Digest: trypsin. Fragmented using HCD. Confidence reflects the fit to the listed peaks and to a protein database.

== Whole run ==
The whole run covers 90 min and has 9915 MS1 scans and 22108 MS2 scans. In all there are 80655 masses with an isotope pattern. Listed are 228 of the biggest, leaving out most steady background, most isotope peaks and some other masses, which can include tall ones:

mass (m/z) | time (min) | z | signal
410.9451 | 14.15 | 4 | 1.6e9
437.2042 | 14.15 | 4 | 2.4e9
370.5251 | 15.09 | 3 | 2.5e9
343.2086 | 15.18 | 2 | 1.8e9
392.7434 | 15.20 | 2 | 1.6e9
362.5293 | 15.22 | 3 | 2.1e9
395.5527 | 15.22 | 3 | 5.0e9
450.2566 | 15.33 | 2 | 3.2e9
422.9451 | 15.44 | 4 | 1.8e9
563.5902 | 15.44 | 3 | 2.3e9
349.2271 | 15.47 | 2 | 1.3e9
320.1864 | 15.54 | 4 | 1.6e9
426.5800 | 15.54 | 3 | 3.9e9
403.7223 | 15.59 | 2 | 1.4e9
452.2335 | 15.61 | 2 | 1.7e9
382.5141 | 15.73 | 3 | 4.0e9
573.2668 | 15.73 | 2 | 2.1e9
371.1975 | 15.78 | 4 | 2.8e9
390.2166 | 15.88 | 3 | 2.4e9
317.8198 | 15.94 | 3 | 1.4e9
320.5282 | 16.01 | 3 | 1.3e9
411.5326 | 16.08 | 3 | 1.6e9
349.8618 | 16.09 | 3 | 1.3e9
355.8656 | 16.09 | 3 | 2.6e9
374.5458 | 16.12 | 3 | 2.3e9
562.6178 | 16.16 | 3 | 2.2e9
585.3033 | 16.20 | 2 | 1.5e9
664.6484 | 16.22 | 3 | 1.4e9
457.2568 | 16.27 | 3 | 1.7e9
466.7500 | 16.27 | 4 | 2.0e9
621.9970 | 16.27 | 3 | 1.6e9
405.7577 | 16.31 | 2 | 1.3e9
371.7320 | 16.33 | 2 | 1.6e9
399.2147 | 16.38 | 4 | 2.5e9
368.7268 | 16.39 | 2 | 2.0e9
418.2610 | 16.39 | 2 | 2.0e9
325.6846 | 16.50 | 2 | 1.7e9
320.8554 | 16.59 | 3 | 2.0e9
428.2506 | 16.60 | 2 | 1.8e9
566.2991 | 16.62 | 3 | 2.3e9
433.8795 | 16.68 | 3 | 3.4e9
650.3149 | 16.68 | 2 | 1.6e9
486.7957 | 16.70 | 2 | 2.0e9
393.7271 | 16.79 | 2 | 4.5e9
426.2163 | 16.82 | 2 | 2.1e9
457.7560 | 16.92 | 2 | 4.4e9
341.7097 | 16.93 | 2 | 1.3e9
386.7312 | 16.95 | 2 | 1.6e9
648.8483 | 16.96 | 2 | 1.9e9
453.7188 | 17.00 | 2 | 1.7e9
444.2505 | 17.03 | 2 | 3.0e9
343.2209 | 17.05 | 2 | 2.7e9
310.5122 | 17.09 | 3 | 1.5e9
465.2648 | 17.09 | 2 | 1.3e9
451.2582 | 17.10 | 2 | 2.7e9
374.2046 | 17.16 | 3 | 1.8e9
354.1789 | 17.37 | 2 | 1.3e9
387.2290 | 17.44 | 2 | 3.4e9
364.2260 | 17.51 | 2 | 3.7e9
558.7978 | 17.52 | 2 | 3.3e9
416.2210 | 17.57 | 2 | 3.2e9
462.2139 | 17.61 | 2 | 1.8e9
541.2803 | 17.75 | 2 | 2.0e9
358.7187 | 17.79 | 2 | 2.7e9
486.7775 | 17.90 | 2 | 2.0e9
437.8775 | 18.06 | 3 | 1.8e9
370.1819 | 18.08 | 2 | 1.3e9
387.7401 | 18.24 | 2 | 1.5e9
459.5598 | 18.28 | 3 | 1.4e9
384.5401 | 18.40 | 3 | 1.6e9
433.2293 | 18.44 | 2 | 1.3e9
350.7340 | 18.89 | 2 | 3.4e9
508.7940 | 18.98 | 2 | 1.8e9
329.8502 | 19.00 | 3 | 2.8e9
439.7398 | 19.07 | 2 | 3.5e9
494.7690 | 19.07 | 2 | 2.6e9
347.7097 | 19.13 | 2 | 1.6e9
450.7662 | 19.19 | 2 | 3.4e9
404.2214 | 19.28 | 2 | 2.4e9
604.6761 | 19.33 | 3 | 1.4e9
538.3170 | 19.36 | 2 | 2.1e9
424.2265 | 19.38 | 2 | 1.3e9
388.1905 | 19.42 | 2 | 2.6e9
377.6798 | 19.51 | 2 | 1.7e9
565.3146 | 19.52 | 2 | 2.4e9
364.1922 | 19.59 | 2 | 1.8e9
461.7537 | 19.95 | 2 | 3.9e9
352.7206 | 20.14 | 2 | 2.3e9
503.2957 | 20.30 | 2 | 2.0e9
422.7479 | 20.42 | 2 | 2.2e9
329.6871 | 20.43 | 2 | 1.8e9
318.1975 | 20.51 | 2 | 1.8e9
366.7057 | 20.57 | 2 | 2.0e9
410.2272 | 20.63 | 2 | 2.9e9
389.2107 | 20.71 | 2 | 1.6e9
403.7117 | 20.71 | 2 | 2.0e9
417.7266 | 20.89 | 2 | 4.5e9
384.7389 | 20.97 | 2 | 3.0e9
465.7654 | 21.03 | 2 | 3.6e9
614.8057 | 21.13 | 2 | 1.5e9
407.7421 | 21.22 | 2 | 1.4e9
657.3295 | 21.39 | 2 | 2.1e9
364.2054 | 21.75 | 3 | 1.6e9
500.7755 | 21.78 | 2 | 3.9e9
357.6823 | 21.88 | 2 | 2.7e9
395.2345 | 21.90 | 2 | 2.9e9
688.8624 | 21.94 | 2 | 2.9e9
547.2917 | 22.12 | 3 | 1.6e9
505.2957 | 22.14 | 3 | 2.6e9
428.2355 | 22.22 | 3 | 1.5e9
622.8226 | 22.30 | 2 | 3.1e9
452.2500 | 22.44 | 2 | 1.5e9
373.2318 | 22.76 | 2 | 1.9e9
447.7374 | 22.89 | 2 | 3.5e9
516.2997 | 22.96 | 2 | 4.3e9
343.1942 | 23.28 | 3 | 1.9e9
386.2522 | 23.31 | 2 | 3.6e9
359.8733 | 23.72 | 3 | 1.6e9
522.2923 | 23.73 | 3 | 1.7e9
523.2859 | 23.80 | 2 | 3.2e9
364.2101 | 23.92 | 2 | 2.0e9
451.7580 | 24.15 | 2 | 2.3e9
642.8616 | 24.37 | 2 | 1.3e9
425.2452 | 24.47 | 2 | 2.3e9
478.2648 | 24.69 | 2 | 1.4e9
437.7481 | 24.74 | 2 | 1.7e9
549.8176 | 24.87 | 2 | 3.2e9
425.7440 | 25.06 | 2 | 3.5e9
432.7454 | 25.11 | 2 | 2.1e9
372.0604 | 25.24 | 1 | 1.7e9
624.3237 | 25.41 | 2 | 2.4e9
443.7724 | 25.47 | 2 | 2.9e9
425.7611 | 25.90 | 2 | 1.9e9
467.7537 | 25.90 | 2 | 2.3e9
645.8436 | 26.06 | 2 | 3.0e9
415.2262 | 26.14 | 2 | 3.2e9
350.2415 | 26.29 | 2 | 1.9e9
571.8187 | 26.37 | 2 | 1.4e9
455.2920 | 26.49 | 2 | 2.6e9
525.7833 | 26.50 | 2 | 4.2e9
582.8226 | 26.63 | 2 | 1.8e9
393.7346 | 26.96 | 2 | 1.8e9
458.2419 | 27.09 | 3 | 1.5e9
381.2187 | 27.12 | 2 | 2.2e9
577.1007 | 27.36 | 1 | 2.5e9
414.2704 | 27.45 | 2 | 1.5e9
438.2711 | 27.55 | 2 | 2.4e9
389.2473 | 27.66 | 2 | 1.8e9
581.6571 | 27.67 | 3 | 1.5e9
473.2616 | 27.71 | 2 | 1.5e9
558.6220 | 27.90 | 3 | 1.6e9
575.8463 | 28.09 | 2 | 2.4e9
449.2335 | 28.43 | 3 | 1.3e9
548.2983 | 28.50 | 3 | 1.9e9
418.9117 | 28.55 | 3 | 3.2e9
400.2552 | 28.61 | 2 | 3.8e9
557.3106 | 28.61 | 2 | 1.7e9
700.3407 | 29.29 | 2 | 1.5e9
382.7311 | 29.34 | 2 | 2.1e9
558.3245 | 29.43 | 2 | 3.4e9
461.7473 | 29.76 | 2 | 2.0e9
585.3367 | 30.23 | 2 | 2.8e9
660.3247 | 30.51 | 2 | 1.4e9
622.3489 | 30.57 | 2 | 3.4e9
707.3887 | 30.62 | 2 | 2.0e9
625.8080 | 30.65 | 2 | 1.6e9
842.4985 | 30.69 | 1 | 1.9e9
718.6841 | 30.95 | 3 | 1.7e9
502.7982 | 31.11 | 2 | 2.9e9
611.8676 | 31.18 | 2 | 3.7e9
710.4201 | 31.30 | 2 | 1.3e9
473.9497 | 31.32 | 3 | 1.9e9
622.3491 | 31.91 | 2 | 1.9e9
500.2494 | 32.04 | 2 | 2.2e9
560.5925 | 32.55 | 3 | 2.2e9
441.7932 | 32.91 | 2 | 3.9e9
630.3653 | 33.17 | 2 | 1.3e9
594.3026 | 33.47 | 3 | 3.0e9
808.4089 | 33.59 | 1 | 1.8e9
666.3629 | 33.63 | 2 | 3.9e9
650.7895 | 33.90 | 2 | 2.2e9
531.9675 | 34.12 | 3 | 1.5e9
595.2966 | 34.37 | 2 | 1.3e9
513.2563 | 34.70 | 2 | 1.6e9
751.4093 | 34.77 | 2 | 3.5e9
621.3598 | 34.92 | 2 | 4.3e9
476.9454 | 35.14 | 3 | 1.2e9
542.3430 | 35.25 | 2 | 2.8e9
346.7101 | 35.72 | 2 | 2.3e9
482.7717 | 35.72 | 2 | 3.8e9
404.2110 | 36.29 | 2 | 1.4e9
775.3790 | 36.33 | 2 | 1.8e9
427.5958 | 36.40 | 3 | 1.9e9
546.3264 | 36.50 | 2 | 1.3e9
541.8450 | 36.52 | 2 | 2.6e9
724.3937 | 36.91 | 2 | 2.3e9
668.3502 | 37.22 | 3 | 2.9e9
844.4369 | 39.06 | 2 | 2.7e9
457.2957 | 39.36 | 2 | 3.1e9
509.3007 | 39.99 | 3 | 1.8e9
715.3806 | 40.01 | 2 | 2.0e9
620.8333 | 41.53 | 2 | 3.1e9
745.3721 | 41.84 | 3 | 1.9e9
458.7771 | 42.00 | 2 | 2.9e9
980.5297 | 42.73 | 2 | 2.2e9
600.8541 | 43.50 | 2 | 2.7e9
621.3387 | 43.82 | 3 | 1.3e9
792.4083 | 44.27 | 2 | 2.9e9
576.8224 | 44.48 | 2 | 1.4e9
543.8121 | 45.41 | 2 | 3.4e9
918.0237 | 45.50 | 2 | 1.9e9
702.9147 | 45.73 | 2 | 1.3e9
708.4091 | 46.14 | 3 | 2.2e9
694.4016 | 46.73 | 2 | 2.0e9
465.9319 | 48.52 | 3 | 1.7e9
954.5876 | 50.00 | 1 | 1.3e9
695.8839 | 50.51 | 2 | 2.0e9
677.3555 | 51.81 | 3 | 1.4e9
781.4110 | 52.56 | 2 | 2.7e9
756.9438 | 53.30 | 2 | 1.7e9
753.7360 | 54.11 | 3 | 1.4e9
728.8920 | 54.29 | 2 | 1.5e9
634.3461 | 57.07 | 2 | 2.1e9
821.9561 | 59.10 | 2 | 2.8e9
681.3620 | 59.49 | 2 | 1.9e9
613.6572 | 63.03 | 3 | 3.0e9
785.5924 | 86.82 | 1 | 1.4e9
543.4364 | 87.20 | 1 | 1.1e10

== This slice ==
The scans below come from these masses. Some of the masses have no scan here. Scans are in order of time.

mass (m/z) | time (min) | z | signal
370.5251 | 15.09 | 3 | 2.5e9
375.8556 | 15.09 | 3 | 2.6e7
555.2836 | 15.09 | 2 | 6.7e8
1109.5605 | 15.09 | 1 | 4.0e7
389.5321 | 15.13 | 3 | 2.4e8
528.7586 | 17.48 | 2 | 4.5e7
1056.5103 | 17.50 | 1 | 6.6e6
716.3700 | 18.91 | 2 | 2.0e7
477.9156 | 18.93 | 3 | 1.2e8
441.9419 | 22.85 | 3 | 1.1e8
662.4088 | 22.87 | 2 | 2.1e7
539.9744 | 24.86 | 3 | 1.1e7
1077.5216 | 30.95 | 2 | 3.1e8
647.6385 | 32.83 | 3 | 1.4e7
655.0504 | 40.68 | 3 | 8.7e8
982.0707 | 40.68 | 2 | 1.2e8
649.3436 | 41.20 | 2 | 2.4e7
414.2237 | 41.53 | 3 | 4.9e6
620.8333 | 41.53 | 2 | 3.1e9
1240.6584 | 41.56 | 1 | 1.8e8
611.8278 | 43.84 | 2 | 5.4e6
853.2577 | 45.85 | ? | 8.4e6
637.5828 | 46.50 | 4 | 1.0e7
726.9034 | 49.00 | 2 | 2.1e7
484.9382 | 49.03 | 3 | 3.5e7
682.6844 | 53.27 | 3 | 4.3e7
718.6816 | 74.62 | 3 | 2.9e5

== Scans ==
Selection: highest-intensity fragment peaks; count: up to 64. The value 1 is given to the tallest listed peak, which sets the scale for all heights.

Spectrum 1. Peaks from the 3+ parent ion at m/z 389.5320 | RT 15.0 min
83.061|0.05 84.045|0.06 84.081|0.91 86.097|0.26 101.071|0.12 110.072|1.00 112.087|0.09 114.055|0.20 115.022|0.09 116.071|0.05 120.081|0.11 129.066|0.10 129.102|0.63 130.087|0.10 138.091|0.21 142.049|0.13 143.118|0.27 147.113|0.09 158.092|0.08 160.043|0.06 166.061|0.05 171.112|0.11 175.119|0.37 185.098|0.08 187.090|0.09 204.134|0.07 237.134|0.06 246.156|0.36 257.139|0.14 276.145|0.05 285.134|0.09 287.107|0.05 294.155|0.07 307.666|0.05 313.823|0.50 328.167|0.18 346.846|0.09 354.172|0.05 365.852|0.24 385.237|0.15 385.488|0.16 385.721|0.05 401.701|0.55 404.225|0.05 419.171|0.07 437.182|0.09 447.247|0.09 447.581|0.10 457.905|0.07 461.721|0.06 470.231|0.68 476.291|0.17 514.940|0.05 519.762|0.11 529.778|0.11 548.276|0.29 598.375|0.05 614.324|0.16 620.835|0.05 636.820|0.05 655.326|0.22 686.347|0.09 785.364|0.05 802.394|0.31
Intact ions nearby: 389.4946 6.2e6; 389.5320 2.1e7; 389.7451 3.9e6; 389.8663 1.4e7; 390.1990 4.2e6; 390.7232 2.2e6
Fragment assignments: 84.05 imm Q-NH3 | 101.07 a2+ | 110.07 imm H | 112.09 imm R-NH3 | 120.08 imm F | 129.07 b2+ | 158.09 y1-NH3+ | 175.12 y1+ | 294.16 internal GVH | 313.82 y7+++ | 328.17 y5++ | 346.85 y8+++ | 365.85 y9+++ | 401.70 y6++ | 404.23 y3+ | 461.72 y7-NH3++ | 470.23 y7++ | 519.76 y8++ | 548.28 y9++ | 655.33 y5+ | 785.36 y6-NH3+ | 802.39 y6+
Rank 1: AGVHFGH[Carbamidomethyl]QTR
Certainty: leaning, 75%

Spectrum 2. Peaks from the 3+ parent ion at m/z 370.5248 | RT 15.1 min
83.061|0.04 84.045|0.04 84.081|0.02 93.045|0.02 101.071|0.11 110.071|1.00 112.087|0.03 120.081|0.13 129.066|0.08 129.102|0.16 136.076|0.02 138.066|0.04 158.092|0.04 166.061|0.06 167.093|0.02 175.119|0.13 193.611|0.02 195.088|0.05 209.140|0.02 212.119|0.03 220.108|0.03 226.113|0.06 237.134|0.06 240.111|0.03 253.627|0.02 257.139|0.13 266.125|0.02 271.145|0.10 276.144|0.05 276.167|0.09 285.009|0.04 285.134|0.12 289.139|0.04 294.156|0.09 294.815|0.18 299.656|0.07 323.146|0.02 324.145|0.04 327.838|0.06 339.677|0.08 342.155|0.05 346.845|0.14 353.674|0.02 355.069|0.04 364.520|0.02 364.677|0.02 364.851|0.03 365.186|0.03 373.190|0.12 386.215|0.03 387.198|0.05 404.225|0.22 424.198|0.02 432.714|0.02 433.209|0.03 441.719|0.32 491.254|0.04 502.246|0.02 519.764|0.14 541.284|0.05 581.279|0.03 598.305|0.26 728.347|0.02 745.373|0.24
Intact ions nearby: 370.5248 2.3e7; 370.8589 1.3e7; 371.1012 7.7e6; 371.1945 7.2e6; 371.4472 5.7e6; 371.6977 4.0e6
Fragment assignments: 84.05 imm Q-NH3 | 101.07 a2+ | 110.07 imm H | 112.09 imm R-NH3 | 120.08 imm F | 129.07 b2+ | 158.09 y1-NH3+ | 167.09 internal GH-CO | 175.12 y1+ | 193.61 y3-H2O++ | 195.09 internal GH | 209.14 internal VH-CO | 237.13 internal VH | 257.14 internal HF-CO | 266.13 internal HQ | 271.15 y4++ | 276.17 y2+ | 285.13 internal HF | 294.16 internal GVH | 294.82 y7+++ | 299.66 y5++ | 323.15 internal GHQ | 327.84 y8+++ | 342.16 internal HFG | 346.85 y9+++ | 353.67 b7++ | 364.52 parent-H2O+++ | 364.68 y6-NH3++ | 364.85 parent-NH3+++ | 365.19 parent-NH3+++ isotope | 373.19 y6++ | 386.22 y3-H2O+ | 387.20 y3-NH3+ | 404.23 y3+ | 432.71 y7-H2O++ | 433.21 y7-NH3++ | 441.72 y7++ | 491.25 y8++ | 519.76 y9++ | 541.28 y4+ | 581.28 y5-NH3+ | 598.31 y5+ | 728.35 y6-NH3+ | 745.37 y6+
Rank 1: AGVHFGHQTR
Certainty: confident, 99%

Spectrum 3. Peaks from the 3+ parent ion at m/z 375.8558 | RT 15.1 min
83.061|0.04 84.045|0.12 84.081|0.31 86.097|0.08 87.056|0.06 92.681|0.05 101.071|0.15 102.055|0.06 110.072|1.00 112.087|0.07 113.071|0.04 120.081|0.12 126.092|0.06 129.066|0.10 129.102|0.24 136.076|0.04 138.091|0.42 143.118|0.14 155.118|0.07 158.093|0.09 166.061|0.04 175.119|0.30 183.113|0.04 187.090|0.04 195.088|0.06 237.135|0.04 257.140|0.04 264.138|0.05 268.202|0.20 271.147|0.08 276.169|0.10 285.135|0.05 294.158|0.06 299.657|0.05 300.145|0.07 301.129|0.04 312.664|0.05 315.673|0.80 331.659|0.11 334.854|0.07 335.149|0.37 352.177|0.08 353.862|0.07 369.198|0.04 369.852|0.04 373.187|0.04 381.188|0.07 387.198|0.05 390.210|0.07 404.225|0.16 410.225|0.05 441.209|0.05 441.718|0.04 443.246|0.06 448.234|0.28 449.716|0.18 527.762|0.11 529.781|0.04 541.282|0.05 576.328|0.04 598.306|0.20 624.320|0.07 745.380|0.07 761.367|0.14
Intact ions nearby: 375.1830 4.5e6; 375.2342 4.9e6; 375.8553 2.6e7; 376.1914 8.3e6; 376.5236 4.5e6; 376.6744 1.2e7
Against scan 2, the neutral mass is about 15.99 Da heavier. Recurring here: scan 2's y2+, y3+, y4+, y4++, y5+, y5++, y6+ and y6++. Moved by the same mass, divided by the ion's charge: that scan's y7++ to 449.72, y7+++ to 300.15, y9++ to 527.76, y9+++ to 352.18.
Fragment assignments: 84.05 imm Q-NH3 | 101.07 a2+ | 110.07 imm H | 112.09 imm R-NH3 | 120.08 imm F | 129.07 b2+ | 158.09 y1-NH3+ | 175.12 y1+ | 271.15 y4++ | 276.17 y2+ | 299.66 y5++ | 300.15 y7+++ | 352.18 y9+++ | 369.85 parent-H2O+++ | 373.19 y6++ | 381.19 b4+ | 387.20 y3-NH3+ | 404.23 y3+ | 441.21 y7-NH3++ | 449.72 y7++ | 527.76 y9++ | 541.28 y4+ | 598.31 y5+ | 745.38 y6+
Rank 1: AGVH[Oxidation]FGHQTR
Certainty: leaning, 70%

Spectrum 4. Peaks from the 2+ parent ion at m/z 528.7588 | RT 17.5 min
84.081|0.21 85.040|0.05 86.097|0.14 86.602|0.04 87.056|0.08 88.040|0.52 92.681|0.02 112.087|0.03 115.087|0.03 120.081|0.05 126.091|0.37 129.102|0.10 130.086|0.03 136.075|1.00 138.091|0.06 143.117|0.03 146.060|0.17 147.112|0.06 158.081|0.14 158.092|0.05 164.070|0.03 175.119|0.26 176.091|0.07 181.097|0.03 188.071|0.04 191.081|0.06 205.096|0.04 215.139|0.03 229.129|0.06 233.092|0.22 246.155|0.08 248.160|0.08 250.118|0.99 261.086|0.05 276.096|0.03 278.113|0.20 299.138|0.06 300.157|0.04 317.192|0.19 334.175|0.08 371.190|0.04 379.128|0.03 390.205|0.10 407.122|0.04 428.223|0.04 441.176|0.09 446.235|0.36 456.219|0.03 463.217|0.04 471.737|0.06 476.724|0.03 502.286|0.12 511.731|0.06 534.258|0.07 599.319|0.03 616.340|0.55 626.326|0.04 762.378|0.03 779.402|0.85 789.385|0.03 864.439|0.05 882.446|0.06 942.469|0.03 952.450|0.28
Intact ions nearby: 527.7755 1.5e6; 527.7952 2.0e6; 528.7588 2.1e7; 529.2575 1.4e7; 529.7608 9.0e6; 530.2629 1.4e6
Fragment assignments: 87.06 a1+ | 112.09 imm R-NH3 | 126.09 imm K(ac)-NH3 | 136.08 imm Y | 143.12 imm K(ac) | 158.09 y1-NH3+ | 175.12 y1+ | 229.13 y2-NH3+ | 246.16 y2+ | 250.12 a2+ | 261.09 b2-NH3+ | 278.11 b2+ | 300.16 y5-NH3++ | 317.19 y3+ | 334.18 internal YK[Acetyl] | 371.19 internal K[Acetyl]EA | 390.21 y6++ | 428.22 y4-H2O+ | 441.18 b3+ | 446.24 y4+ | 463.22 internal YK[Acetyl]E | 471.74 y7++ | 534.26 internal YK[Acetyl]EA | 599.32 y5-NH3+ | 616.34 y5+ | 762.38 y6-NH3+ | 779.40 y6+ | 942.47 y7+
Rank 1: NYYK[Acetyl]EAAR
Certainty: fairly confident, 90%

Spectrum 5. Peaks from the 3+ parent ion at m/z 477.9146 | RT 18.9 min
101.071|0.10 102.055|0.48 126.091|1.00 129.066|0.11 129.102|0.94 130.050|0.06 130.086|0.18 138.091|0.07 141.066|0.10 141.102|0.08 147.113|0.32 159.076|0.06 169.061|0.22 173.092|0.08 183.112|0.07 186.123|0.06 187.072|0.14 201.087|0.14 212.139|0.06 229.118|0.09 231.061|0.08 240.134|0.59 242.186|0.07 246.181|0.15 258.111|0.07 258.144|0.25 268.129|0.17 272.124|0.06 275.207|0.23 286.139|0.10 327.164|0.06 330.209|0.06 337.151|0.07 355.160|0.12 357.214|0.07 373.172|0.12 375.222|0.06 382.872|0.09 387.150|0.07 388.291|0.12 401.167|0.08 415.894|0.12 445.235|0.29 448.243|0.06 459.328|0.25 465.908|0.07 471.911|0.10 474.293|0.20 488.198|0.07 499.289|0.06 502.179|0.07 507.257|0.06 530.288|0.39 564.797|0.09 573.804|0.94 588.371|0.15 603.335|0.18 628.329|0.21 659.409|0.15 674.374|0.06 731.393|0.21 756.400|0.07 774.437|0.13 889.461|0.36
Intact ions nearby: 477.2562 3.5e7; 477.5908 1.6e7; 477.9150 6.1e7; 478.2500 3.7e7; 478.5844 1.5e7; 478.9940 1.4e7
Fragment assignments: 102.06 a1+ | 126.09 imm K(ac)-NH3 | 129.10 y1-H2O+ | 130.09 y1-NH3+ | 147.11 y1+ | 159.08 a2+ | 169.06 b2-H2O+ | 173.09 internal AE-CO | 187.07 b2+ | 201.09 internal AE | 231.06 internal DD | 242.19 internal LK | 258.14 a3+ | 268.13 b3-H2O+ | 272.12 internal AEA | 275.21 y2+ | 286.14 b3+ | 330.21 y6++ | 355.16 b4-H2O+ | 357.21 internal VSK[Acetyl] | 373.17 b4+ | 382.87 y10+++ | 387.15 internal DAEA | 388.29 y3+ | 401.17 internal K[Acetyl]DD | 415.89 y11+++ | 445.24 y8++ | 459.33 y4+ | 471.91 parent-H2O+++ | 488.20 internal SK[Acetyl]DD | 530.29 y9++ | 564.80 y10-H2O++ | 573.80 y10++ | 588.37 y5+ | 659.41 y6+ | 774.44 y7+ | 889.46 y8+
Rank 1: EGVSK[Acetyl]DDAEALKK
Certainty: fairly confident, 90%

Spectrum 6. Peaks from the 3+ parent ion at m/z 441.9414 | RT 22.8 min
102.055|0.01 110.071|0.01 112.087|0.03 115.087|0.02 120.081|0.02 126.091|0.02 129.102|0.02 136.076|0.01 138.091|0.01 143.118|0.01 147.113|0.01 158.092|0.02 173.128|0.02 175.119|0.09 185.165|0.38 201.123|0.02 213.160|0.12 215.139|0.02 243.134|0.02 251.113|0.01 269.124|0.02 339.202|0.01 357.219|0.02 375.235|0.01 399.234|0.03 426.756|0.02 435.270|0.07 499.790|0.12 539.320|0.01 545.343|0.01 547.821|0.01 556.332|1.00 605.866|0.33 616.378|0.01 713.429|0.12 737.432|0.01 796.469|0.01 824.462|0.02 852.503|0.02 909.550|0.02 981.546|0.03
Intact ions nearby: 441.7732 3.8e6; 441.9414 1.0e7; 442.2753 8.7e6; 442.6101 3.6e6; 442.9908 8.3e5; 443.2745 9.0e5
Fragment assignments: 102.06 imm E | 112.09 imm R-NH3 | 126.09 imm K(ac)-NH3 | 143.12 imm K(ac) | 158.09 y1-NH3+ | 173.13 internal SI-CO | 175.12 y1+ | 185.17 a2+ | 201.12 internal SI | 213.16 b2+ | 215.14 internal IE-CO | 243.13 internal IE | 339.20 internal PAK[Acetyl] | 357.22 y6++ | 375.24 y3+ | 399.23 internal IER | 426.76 y7-NH3++ | 435.27 y7++ | 499.79 y8++ | 539.32 internal PAK[Acetyl]SI | 545.34 y4+ | 547.82 y9-NH3++ | 556.33 y9++ | 605.87 y10++ | 616.38 y5+ | 713.43 y6+ | 852.50 y7-NH3+ | 981.55 y8-NH3+
Rank 1: IVIERPAK[Acetyl]SIR
Certainty: fairly confident, 85%

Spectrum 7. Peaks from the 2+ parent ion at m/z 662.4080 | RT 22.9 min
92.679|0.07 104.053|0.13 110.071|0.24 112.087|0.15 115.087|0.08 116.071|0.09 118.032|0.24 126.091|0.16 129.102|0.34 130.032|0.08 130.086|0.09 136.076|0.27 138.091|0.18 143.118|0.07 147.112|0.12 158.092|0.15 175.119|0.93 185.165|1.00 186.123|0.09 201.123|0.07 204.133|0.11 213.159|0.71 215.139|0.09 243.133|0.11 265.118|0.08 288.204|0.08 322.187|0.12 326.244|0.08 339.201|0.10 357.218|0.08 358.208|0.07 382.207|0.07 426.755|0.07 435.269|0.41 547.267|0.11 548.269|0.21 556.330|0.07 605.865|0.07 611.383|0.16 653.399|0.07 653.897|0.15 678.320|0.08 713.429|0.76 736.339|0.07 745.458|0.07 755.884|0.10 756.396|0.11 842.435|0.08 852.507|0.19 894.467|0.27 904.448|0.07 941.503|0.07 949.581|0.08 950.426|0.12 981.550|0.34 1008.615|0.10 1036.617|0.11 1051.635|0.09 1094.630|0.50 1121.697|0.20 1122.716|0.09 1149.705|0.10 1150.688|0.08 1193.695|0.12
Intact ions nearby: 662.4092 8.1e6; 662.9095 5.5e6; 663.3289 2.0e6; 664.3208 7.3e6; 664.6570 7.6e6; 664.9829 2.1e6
Same neutral mass as scan 6, in a different charge state and at about the same time. Shared peaks include scan 6's b2+, y1+, y6+, y6++, y7++, y9++ and y10++.
Fragment assignments: 112.09 imm R-NH3 | 126.09 imm K(ac)-NH3 | 143.12 imm K(ac) | 158.09 y1-NH3+ | 175.12 y1+ | 185.17 a2+ | 201.12 internal SI | 213.16 b2+ | 215.14 internal IE-CO | 243.13 internal IE | 288.20 y2+ | 326.24 b3+ | 339.20 internal PAK[Acetyl] | 357.22 y6++ | 358.21 y3-NH3+ | 426.76 y7-NH3++ | 435.27 y7++ | 556.33 y9++ | 605.87 y10++ | 611.38 b5+ | 653.40 parent-H2O++ | 653.90 parent-NH3++ | 713.43 y6+ | 852.51 y7-NH3+ | 949.58 b8+ | 981.55 y8-NH3+ | 1008.62 a9+ | 1036.62 b9+ | 1094.63 y9-NH3+ | 1121.70 a10+ | 1149.71 b10+ | 1193.70 y10-NH3+
Rank 1: IVIERPAK[Acetyl]SIR
Certainty: fairly confident, 90%

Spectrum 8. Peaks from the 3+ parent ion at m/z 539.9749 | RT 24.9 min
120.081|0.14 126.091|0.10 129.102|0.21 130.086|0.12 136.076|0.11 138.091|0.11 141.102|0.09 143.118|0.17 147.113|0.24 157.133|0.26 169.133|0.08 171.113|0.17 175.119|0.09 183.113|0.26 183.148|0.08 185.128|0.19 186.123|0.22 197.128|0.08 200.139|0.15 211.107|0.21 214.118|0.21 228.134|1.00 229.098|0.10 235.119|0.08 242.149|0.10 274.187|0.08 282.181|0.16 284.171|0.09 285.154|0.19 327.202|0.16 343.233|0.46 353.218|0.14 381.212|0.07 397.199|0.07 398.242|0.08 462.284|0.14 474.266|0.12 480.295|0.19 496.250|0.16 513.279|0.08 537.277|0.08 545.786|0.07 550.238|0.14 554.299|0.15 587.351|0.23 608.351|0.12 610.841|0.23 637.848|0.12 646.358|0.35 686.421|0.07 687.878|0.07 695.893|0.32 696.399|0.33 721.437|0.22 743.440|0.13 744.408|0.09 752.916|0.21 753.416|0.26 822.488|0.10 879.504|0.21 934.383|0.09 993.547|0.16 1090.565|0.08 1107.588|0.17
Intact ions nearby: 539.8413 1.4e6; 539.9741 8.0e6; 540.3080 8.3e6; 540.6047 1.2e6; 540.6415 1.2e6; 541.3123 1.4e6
Fragment assignments: 129.10 y1-H2O+ | 130.09 y1-NH3+ | 143.12 internal VA-CO | 147.11 y1+ | 157.13 internal AL-CO | 169.13 internal PV-CO | 171.11 internal VA | 185.13 internal AL | 186.12 internal NV-CO | 197.13 internal PV | 200.14 a2+ | 211.11 b2-NH3+ | 214.12 internal NV | 228.13 b2+ | 235.12 internal HP | 242.15 internal LQ | 285.15 internal NVA | 327.20 b3+ | 343.23 y3+ | 381.21 b4-NH3+ | 398.24 b4+ | 462.28 y4-H2O+ | 480.30 y4+ | 545.79 y10-NH3++ | 554.30 y10++ | 608.35 y5+ | 610.84 y11++ | 637.85 y12-NH3++ | 646.36 y12++ | 695.89 y13++ | 696.40 y13++ isotope | 721.44 y6+ | 744.41 y14-NH3++ | 752.92 y14++ | 753.42 y14++ isotope | 822.49 y7+ | 879.50 y8+ | 993.55 y9+ | 1090.57 y10-NH3+ | 1107.59 y10+
Rank 1: INVALNNGTLQHPVK
Certainty: confident, 99%

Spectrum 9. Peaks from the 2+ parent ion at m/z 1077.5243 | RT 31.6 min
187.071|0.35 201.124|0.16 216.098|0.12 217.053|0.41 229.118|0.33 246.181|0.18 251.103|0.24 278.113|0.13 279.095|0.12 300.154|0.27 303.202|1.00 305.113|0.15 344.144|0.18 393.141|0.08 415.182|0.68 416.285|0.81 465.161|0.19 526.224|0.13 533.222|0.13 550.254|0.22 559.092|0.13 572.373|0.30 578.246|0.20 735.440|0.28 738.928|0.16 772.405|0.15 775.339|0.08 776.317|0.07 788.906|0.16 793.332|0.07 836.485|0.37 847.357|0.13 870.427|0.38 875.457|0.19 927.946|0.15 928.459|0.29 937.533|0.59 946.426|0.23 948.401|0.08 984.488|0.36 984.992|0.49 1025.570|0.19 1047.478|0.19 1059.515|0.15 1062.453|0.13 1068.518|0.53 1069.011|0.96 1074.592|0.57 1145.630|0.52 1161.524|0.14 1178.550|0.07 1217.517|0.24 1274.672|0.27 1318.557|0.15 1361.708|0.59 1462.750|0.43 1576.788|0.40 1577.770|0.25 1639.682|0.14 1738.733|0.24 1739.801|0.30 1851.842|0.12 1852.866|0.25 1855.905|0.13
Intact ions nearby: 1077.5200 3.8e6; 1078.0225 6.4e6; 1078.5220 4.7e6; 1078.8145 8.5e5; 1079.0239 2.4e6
Fragment assignments: 187.07 b2+ | 201.12 internal DI-CO | 216.10 internal NT | 229.12 internal DI | 246.18 y2+ | 251.10 internal DY-CO | 278.11 internal YN | 279.10 internal DY | 300.15 b3+ | 303.20 y3+ | 344.14 internal DID | 393.14 internal DYN | 415.18 b4+ | 416.29 y4+ | 550.25 a5+ | 572.37 y6+ | 578.25 b5+ | 735.44 y7+ | 776.32 b7-NH3+ | 788.91 y15++ | 793.33 b7+ | 836.49 y8+ | 870.43 y16++ | 927.95 y17++ | 937.53 y9+ | 946.43 b18-NH3++ | 984.49 y18++ | 984.99 y18++ isotope | 1068.52 parent-H2O++ | 1069.01 parent-NH3++ | 1074.59 y10+ | 1145.63 y11+ | 1217.52 b11+ | 1274.67 y12+ | 1318.56 b12+ | 1361.71 y13+ | 1462.75 y14+ | 1576.79 y15+ | 1639.68 b15+ | 1851.84 b17+
Rank 1: ADIDYNTSEAHTTYGVIGVK
Certainty: leaning, 70%
Also possible: ADIDYNTSEAHTTYGVLGVK - doubtful, 25%
These differ only by I and L, which have the same mass.

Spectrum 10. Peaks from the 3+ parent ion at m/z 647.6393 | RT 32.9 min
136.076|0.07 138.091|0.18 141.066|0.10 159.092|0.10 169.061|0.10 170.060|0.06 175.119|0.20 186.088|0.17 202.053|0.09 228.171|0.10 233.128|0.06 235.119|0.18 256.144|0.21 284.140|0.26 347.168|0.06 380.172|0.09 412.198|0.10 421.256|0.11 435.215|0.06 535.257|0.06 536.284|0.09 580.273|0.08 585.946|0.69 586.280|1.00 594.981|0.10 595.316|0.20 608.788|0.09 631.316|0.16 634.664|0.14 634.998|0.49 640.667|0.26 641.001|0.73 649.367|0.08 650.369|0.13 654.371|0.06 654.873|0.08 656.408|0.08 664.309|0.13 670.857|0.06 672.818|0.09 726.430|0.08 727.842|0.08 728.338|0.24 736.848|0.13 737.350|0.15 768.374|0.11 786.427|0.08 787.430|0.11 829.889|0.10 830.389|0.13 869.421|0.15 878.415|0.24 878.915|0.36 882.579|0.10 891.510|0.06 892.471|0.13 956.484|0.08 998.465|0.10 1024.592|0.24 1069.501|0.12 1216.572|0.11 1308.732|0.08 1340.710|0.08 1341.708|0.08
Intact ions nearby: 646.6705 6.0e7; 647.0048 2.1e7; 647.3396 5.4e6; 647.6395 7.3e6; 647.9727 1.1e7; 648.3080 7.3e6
Fragment assignments: 159.09 imm W | 169.06 b2-NH3+ | 175.12 y1+ | 186.09 b2+ | 347.17 y3+ | 412.20 internal PWQ | 435.22 y7++ | 535.26 y9++ | 585.95 y14+++ | 586.28 y14+++ isotope | 608.79 y10++ | 631.32 y5+ | 664.31 y11-NH3++ | 672.82 y11++ | 727.84 y12-H2O++ | 728.34 y12-NH3++ | 736.85 y12++ | 737.35 y12++ isotope | 768.37 y6+ | 829.89 y13++ | 830.39 y13++ isotope | 869.42 y7+ | 878.42 y14++ | 878.92 y14++ isotope | 998.47 y8+ | 1069.50 y9+ | 1216.57 y10+
Rank 1: ANPWQQFAETHNK[Acetyl]GDR
Certainty: fairly confident, 85%

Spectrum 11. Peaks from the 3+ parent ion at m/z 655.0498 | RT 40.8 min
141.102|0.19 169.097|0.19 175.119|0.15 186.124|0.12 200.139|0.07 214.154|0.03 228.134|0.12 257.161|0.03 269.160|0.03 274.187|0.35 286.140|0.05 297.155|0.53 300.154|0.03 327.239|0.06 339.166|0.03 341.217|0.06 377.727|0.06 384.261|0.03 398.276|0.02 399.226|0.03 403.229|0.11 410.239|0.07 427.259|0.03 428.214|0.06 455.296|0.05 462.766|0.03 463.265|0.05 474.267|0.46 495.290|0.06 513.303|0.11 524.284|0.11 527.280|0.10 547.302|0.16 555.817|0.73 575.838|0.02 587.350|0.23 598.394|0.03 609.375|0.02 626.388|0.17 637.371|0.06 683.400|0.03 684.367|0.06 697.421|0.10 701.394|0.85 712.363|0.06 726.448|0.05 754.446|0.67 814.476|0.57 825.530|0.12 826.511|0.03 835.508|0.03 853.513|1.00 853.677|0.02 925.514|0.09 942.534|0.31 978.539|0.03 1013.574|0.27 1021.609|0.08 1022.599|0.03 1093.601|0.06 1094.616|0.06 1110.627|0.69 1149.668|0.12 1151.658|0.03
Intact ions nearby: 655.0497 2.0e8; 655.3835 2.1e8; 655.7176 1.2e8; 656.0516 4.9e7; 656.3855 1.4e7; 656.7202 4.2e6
Fragment assignments: 141.10 internal PA-CO | 169.10 internal PA | 175.12 y1+ | 200.14 internal IN-CO | 228.13 internal IN | 257.16 y2-NH3+ | 274.19 y2+ | 286.14 internal VAD | 297.16 internal PAQ | 300.15 internal ADI | 327.24 b3+ | 341.22 internal INI | 377.73 b8++ | 398.28 b4+ | 399.23 y7-NH3++ | 403.23 y3+ | 410.24 internal PAQI | 427.26 b9++ | 428.21 internal NIAE | 462.77 y8-H2O++ | 474.27 y4+ | 495.29 b5-H2O+ | 513.30 b5+ | 524.28 internal PAQIN | 547.30 y10-NH3++ | 555.82 y10++ | 587.35 y5+ | 598.39 a6+ | 626.39 b6+ | 684.37 y6-NH3+ | 697.42 b7+ | 701.39 y6+ | 726.45 a8+ | 754.45 b8+ | 814.48 y7+ | 835.51 b9-H2O+ | 853.51 b9+ | 925.51 y8-NH3+ | 942.53 y8+ | 1013.57 y9+ | 1021.61 b11+ | 1093.60 y10-NH3+ | 1110.63 y10+ | 1149.67 b12+
Rank 1: KVVADIAGVPAQINIAEVR
Certainty: confident, 99%

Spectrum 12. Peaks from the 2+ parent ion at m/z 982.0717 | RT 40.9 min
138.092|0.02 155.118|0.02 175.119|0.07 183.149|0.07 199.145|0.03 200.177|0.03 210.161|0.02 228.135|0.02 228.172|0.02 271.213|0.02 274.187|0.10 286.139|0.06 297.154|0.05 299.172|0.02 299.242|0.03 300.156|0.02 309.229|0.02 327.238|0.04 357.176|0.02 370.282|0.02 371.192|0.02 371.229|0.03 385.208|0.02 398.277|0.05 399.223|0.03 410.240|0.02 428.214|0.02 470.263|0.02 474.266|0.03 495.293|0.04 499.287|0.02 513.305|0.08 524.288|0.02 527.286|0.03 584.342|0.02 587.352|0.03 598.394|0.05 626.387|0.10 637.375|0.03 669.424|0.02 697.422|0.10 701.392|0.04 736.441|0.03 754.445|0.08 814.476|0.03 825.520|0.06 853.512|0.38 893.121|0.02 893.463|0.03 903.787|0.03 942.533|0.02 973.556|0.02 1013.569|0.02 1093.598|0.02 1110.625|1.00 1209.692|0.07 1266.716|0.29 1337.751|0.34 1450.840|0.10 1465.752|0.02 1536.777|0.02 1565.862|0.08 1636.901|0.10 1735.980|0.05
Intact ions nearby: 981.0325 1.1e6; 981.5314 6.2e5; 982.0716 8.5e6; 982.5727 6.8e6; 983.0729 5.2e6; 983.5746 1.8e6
Same neutral mass as scan 11, in a different charge state and at about the same time. Recurring here: that scan's y2+, y4+, y5+, y6+, y7+, y8+, y9+ and y10+.
Fragment assignments: 175.12 y1+ | 199.15 internal VV | 200.18 a2+ | 210.16 b2-H2O+ | 228.14 internal IN | 228.17 b2+ | 274.19 y2+ | 286.14 internal VAD | 297.15 internal PAQ | 299.17 internal NIA | 299.24 a3+ | 300.16 internal ADI | 309.23 b3-H2O+ | 327.24 b3+ | 357.18 internal DIAG | 370.28 a4+ | 371.19 internal ADIA | 385.21 internal VVAD | 398.28 b4+ | 399.22 internal VADI | 410.24 internal PAQI | 428.21 internal NIAE | 474.27 y4+ | 495.29 b5-H2O+ | 513.31 b5+ | 587.35 y5+ | 598.39 a6+ | 626.39 b6+ | 669.42 a7+ | 697.42 b7+ | 701.39 y6+ | 736.44 b8-H2O+ | 754.45 b8+ | 814.48 y7+ | 825.52 a9+ | 853.51 b9+ | 942.53 y8+ | 973.56 parent-NH3++ | 1013.57 y9+ | 1093.60 y10-NH3+ | 1110.63 y10+ | 1209.69 y11+ | 1266.72 y12+ | 1337.75 y13+ | 1450.84 y14+ | 1565.86 y15+ | 1636.90 y16+ | 1735.98 y17+
Rank 1: KVVADIAGVPAQINIAEVR
Certainty: confident, 99%

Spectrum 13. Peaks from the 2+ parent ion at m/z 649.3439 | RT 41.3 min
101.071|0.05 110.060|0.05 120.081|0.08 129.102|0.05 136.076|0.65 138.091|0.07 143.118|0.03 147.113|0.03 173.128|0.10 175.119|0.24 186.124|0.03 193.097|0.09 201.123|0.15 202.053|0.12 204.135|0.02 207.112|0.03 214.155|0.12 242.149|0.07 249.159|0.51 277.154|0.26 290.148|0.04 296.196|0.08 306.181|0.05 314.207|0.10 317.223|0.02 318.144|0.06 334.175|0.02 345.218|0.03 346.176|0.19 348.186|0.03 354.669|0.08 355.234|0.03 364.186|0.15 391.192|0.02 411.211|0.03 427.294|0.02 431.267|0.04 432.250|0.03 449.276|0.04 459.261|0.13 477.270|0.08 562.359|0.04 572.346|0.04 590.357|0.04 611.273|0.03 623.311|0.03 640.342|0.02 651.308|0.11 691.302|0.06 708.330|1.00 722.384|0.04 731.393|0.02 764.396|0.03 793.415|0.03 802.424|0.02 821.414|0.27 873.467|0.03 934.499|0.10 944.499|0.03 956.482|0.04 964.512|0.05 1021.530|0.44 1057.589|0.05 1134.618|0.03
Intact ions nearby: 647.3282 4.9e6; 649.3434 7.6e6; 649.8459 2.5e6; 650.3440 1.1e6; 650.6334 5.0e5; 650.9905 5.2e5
Fragment assignments: none made
Rank 1: unidentified

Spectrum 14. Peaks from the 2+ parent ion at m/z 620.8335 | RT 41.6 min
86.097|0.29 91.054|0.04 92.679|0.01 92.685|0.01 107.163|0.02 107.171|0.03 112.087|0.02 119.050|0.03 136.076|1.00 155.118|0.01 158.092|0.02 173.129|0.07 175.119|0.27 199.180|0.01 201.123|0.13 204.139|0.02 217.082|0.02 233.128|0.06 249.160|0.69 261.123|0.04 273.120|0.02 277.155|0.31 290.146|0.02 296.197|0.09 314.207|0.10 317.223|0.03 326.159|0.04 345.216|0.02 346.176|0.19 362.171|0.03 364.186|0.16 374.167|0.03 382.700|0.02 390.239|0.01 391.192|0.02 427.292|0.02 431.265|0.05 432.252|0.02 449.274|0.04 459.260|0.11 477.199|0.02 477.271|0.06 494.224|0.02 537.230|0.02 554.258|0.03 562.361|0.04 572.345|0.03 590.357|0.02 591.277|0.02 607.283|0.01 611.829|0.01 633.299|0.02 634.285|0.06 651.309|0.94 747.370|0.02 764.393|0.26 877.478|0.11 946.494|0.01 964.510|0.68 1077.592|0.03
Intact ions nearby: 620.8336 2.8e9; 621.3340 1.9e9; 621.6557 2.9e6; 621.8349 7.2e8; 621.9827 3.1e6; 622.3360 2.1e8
Fragment assignments: 86.10 imm L/I | 112.09 imm R-NH3 | 136.08 imm Y | 158.09 y1-NH3+ | 173.13 internal LS-CO | 175.12 y1+ | 201.12 internal LS | 217.08 internal TD | 233.13 internal PY-CO | 249.16 a2+ | 261.12 internal PY | 273.12 y2-NH3+ | 277.16 b2+ | 290.15 y2+ | 296.20 internal LSL-H2O | 314.21 internal LSL | 326.16 y5++ | 346.18 b3-H2O+ | 362.17 internal PYT | 364.19 b3+ | 374.17 y3-NH3+ | 382.70 y6++ | 391.19 y3+ | 427.29 internal LSLL | 449.27 a4+ | 459.26 b4-H2O+ | 477.20 internal PYTD | 477.27 b4+ | 537.23 y4-NH3+ | 554.26 y4+ | 562.36 a5+ | 572.35 b5-H2O+ | 590.36 b5+ | 611.83 parent-H2O++ | 633.30 y5-H2O+ | 634.29 y5-NH3+ | 651.31 y5+ | 747.37 y6-NH3+ | 764.39 y6+ | 877.48 y7+ | 946.49 y8-H2O+ | 964.51 y8+ | 1077.59 y9+
Rank 1: YLSLLPYTDR
Certainty: confident, 99%

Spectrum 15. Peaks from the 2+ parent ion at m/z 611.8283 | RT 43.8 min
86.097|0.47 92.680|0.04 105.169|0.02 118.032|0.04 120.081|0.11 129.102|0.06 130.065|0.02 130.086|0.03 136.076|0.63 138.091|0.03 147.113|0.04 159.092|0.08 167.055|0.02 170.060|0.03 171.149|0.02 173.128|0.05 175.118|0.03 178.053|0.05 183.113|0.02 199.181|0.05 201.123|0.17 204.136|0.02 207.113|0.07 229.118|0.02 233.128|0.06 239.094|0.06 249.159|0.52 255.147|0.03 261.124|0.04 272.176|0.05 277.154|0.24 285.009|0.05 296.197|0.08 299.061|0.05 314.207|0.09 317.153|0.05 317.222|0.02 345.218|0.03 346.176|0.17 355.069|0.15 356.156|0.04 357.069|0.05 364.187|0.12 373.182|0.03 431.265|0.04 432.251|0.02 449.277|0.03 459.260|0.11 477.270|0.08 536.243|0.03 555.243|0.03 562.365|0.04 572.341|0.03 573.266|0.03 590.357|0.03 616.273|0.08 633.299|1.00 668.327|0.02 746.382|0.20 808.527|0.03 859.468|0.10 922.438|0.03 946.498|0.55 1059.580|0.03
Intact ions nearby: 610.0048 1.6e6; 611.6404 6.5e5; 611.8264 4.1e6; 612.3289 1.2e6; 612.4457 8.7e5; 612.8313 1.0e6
Against scan 14, the neutral mass is about 18.01 Da lighter. Shared peaks include that scan's b2+, b3+, b4+, b5+ and y1+. Shifted by that mass, divided by the ion's charge: that scan's y3+ to 373.18, y4+ to 536.24, y5+ to 633.30, y5++ to 317.15, y6+ to 746.38.
Fragment assignments: 86.10 imm L/I | 136.08 imm Y | 173.13 internal LS-CO | 175.12 y1+ | 183.11 internal LS-H2O | 201.12 internal LS | 233.13 internal PY-CO | 249.16 a2+ | 261.12 internal PY | 277.15 b2+ | 296.20 internal LSL-H2O | 314.21 internal LSL | 317.15 y5++ | 346.18 b3-H2O+ | 356.16 y3-NH3+ | 364.19 b3+ | 373.18 y3+ | 449.28 a4+ | 459.26 b4-H2O+ | 477.27 b4+ | 536.24 y4+ | 572.34 b5-H2O+ | 590.36 b5+ | 616.27 y5-NH3+ | 633.30 y5+ | 746.38 y6+ | 859.47 y7+ | 946.50 y8+ | 1059.58 y9+
Rank 1: YLSLLPYTD[Dehydrated]R
Certainty: tentative, 55%
Also possible: YLSLLPYT[Dehydrated]DR - doubtful, 30%
These differ only in where the modification sits.

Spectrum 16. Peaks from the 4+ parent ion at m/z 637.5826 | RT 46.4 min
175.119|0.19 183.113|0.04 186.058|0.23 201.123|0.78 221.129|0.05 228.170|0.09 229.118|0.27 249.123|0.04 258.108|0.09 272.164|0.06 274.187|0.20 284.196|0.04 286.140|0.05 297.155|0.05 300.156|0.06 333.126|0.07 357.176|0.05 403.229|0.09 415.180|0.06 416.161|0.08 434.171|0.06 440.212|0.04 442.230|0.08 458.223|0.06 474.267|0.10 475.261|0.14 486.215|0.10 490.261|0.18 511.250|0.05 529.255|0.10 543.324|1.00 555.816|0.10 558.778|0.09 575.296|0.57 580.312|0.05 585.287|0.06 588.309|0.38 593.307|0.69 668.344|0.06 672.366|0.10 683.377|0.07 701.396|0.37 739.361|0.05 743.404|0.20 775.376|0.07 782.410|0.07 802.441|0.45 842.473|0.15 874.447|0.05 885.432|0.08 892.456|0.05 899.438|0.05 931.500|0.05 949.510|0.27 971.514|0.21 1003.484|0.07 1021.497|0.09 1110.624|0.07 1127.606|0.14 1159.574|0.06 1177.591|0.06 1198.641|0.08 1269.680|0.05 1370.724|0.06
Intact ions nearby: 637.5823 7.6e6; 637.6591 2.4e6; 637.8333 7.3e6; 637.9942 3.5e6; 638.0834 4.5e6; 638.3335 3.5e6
Fragment assignments: none made
Rank 1: none found

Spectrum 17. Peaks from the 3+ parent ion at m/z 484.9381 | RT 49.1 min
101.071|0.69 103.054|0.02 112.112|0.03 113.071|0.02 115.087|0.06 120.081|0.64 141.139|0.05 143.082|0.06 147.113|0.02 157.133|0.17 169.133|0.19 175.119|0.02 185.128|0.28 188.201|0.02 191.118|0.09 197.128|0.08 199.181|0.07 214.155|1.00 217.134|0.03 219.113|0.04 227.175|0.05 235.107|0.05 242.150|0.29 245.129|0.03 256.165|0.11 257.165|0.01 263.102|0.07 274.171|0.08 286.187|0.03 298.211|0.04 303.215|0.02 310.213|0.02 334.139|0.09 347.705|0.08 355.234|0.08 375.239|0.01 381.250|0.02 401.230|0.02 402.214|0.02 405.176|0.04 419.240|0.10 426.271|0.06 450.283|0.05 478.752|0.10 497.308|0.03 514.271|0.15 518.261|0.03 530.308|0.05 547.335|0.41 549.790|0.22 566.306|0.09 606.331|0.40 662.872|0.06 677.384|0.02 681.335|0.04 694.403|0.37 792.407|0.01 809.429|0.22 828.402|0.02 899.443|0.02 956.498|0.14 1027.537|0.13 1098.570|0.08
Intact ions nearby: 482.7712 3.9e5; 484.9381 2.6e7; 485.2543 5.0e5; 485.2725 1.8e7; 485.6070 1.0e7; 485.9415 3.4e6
Fragment assignments: 101.07 a1+ | 115.09 internal AA-CO | 120.08 imm F | 143.08 internal AA | 147.11 y1+ | 157.13 internal LA-CO | 185.13 internal LA | 191.12 internal AF-CO | 199.18 internal LL-CO | 214.16 a2+ | 217.13 y3-NH3++ | 219.11 internal AF | 227.18 internal LL | 235.11 internal FD-CO | 242.15 b2+ | 245.13 internal FP | 256.17 internal LAA | 263.10 internal FD | 274.17 y4++ | 286.19 y2-NH3+ | 298.21 internal LLA | 303.22 y2+ | 334.14 internal AFD | 347.71 y5++ | 355.23 b3+ | 401.23 internal PFR | 405.18 internal AAFD | 426.27 b4+ | 450.28 y3+ | 478.75 y7++ | 497.31 b5+ | 514.27 y8++ | 530.31 y4-NH3+ | 547.34 y4+ | 549.79 y9++ | 606.33 y10++ | 662.87 y11++ | 694.40 y5+ | 792.41 y6-NH3+ | 809.43 y6+ | 956.50 y7+ | 1027.54 y8+ | 1098.57 y9+
Rank 1: [Carbamidomethyl]-ALLAAFDFPFRK
Certainty: fairly confident, 85%

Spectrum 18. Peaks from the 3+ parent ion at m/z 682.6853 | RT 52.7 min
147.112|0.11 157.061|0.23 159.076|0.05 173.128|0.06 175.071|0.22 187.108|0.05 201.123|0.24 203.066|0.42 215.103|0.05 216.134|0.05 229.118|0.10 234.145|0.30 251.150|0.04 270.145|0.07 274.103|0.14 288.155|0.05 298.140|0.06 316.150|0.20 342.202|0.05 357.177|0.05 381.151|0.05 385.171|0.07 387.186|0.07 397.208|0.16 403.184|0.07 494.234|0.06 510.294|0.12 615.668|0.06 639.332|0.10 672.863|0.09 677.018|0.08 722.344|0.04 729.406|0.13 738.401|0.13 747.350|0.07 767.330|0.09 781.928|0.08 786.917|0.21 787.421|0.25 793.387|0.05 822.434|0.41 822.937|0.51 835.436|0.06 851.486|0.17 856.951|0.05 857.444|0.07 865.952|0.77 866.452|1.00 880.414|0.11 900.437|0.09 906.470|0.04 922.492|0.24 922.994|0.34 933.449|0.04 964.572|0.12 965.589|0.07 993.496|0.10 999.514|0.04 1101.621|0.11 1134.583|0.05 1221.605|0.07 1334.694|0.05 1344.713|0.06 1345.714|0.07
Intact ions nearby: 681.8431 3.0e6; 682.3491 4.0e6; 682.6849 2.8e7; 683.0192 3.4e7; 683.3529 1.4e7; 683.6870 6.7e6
Fragment assignments: 147.11 y1+ | 159.08 internal SA | 173.13 internal LS-CO | 175.07 a2+ | 201.12 internal LS | 203.07 b2+ | 216.13 y2-H2O+ | 229.12 internal DL | 234.15 y2+ | 251.15 internal HL | 274.10 internal SAD | 288.16 a3+ | 298.14 b3-H2O+ | 316.15 b3+ | 342.20 internal IVE | 357.18 internal INE | 381.15 internal NEH | 385.17 b4-H2O+ | 387.19 internal DLSA | 397.21 y3+ | 403.18 b4+ | 494.23 internal INEH | 510.29 y4+ | 639.33 y5+ | 672.86 y11++ | 729.41 y12++ | 738.40 y6+ | 786.92 y13++ | 787.42 y13++ isotope | 822.43 y14++ | 822.94 y14++ isotope | 851.49 y7+ | 856.95 y15-H2O++ | 857.44 y15-NH3++ | 865.95 y15++ | 866.45 y15++ isotope | 922.49 y16++ | 922.99 y16++ isotope | 964.57 y8+ | 1101.62 y9+ | 1344.71 y11+ | 1345.71 y11+ isotope
Rank 1: SDLSADINEHLIVELYSK
Certainty: confident, 99%

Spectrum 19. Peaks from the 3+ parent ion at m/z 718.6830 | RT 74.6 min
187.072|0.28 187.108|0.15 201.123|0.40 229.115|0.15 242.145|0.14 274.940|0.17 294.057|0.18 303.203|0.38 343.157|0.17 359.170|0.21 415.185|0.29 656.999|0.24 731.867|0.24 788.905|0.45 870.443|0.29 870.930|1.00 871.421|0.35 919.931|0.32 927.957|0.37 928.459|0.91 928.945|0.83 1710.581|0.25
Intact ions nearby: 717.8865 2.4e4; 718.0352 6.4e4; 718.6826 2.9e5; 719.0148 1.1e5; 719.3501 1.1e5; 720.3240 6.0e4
Fragment assignments: 187.07 b2+ | 303.20 y3+ | 415.19 b4+ | 731.87 y14++ | 788.91 y15++ | 870.44 y16++ | 927.96 y17++
Rank 1: ADIDYNTSEAHTTYGVIGVK
Certainty: leaning, 65%
Also possible: ADIDYNTSEAHTTYGVLGVK - doubtful, 25%
These differ only by I and L, which have the same mass.

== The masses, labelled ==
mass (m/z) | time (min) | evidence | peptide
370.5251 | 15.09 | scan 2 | AGVHFGHQTR
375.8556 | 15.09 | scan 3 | AGVH[Oxidation]FGHQTR (uncertain)
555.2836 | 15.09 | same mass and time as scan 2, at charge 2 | AGVHFGHQTR
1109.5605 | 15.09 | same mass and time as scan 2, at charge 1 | AGVHFGHQTR
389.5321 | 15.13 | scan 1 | AGVHFGH[Carbamidomethyl]QTR (uncertain)
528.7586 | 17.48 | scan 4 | NYYK[Acetyl]EAAR
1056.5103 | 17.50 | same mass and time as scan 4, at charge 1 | NYYK[Acetyl]EAAR
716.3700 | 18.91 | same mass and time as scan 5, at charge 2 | EGVSK[Acetyl]DDAEALKK
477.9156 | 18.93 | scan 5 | EGVSK[Acetyl]DDAEALKK
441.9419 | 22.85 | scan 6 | IVIERPAK[Acetyl]SIR
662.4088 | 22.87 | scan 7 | IVIERPAK[Acetyl]SIR
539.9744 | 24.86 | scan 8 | INVALNNGTLQHPVK
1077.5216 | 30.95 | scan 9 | ADIDYNTSEAHTTYGVIGVK (I or L uncertain)
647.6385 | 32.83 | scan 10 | ANPWQQFAETHNK[Acetyl]GDR
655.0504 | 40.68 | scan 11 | KVVADIAGVPAQINIAEVR
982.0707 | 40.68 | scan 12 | KVVADIAGVPAQINIAEVR
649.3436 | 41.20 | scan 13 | unknown
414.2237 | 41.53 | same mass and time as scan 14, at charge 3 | YLSLLPYTDR
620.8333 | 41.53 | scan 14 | YLSLLPYTDR
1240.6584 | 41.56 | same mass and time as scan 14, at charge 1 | YLSLLPYTDR
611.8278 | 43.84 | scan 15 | YLSLLPYTD[Dehydrated]R (site uncertain)
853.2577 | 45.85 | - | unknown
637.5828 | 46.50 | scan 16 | unknown
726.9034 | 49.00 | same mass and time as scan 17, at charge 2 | [Carbamidomethyl]-ALLAAFDFPFRK
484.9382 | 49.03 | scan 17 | [Carbamidomethyl]-ALLAAFDFPFRK
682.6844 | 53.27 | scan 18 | SDLSADINEHLIVELYSK
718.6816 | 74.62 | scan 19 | ADIDYNTSEAHTTYGVIGVK (I or L uncertain)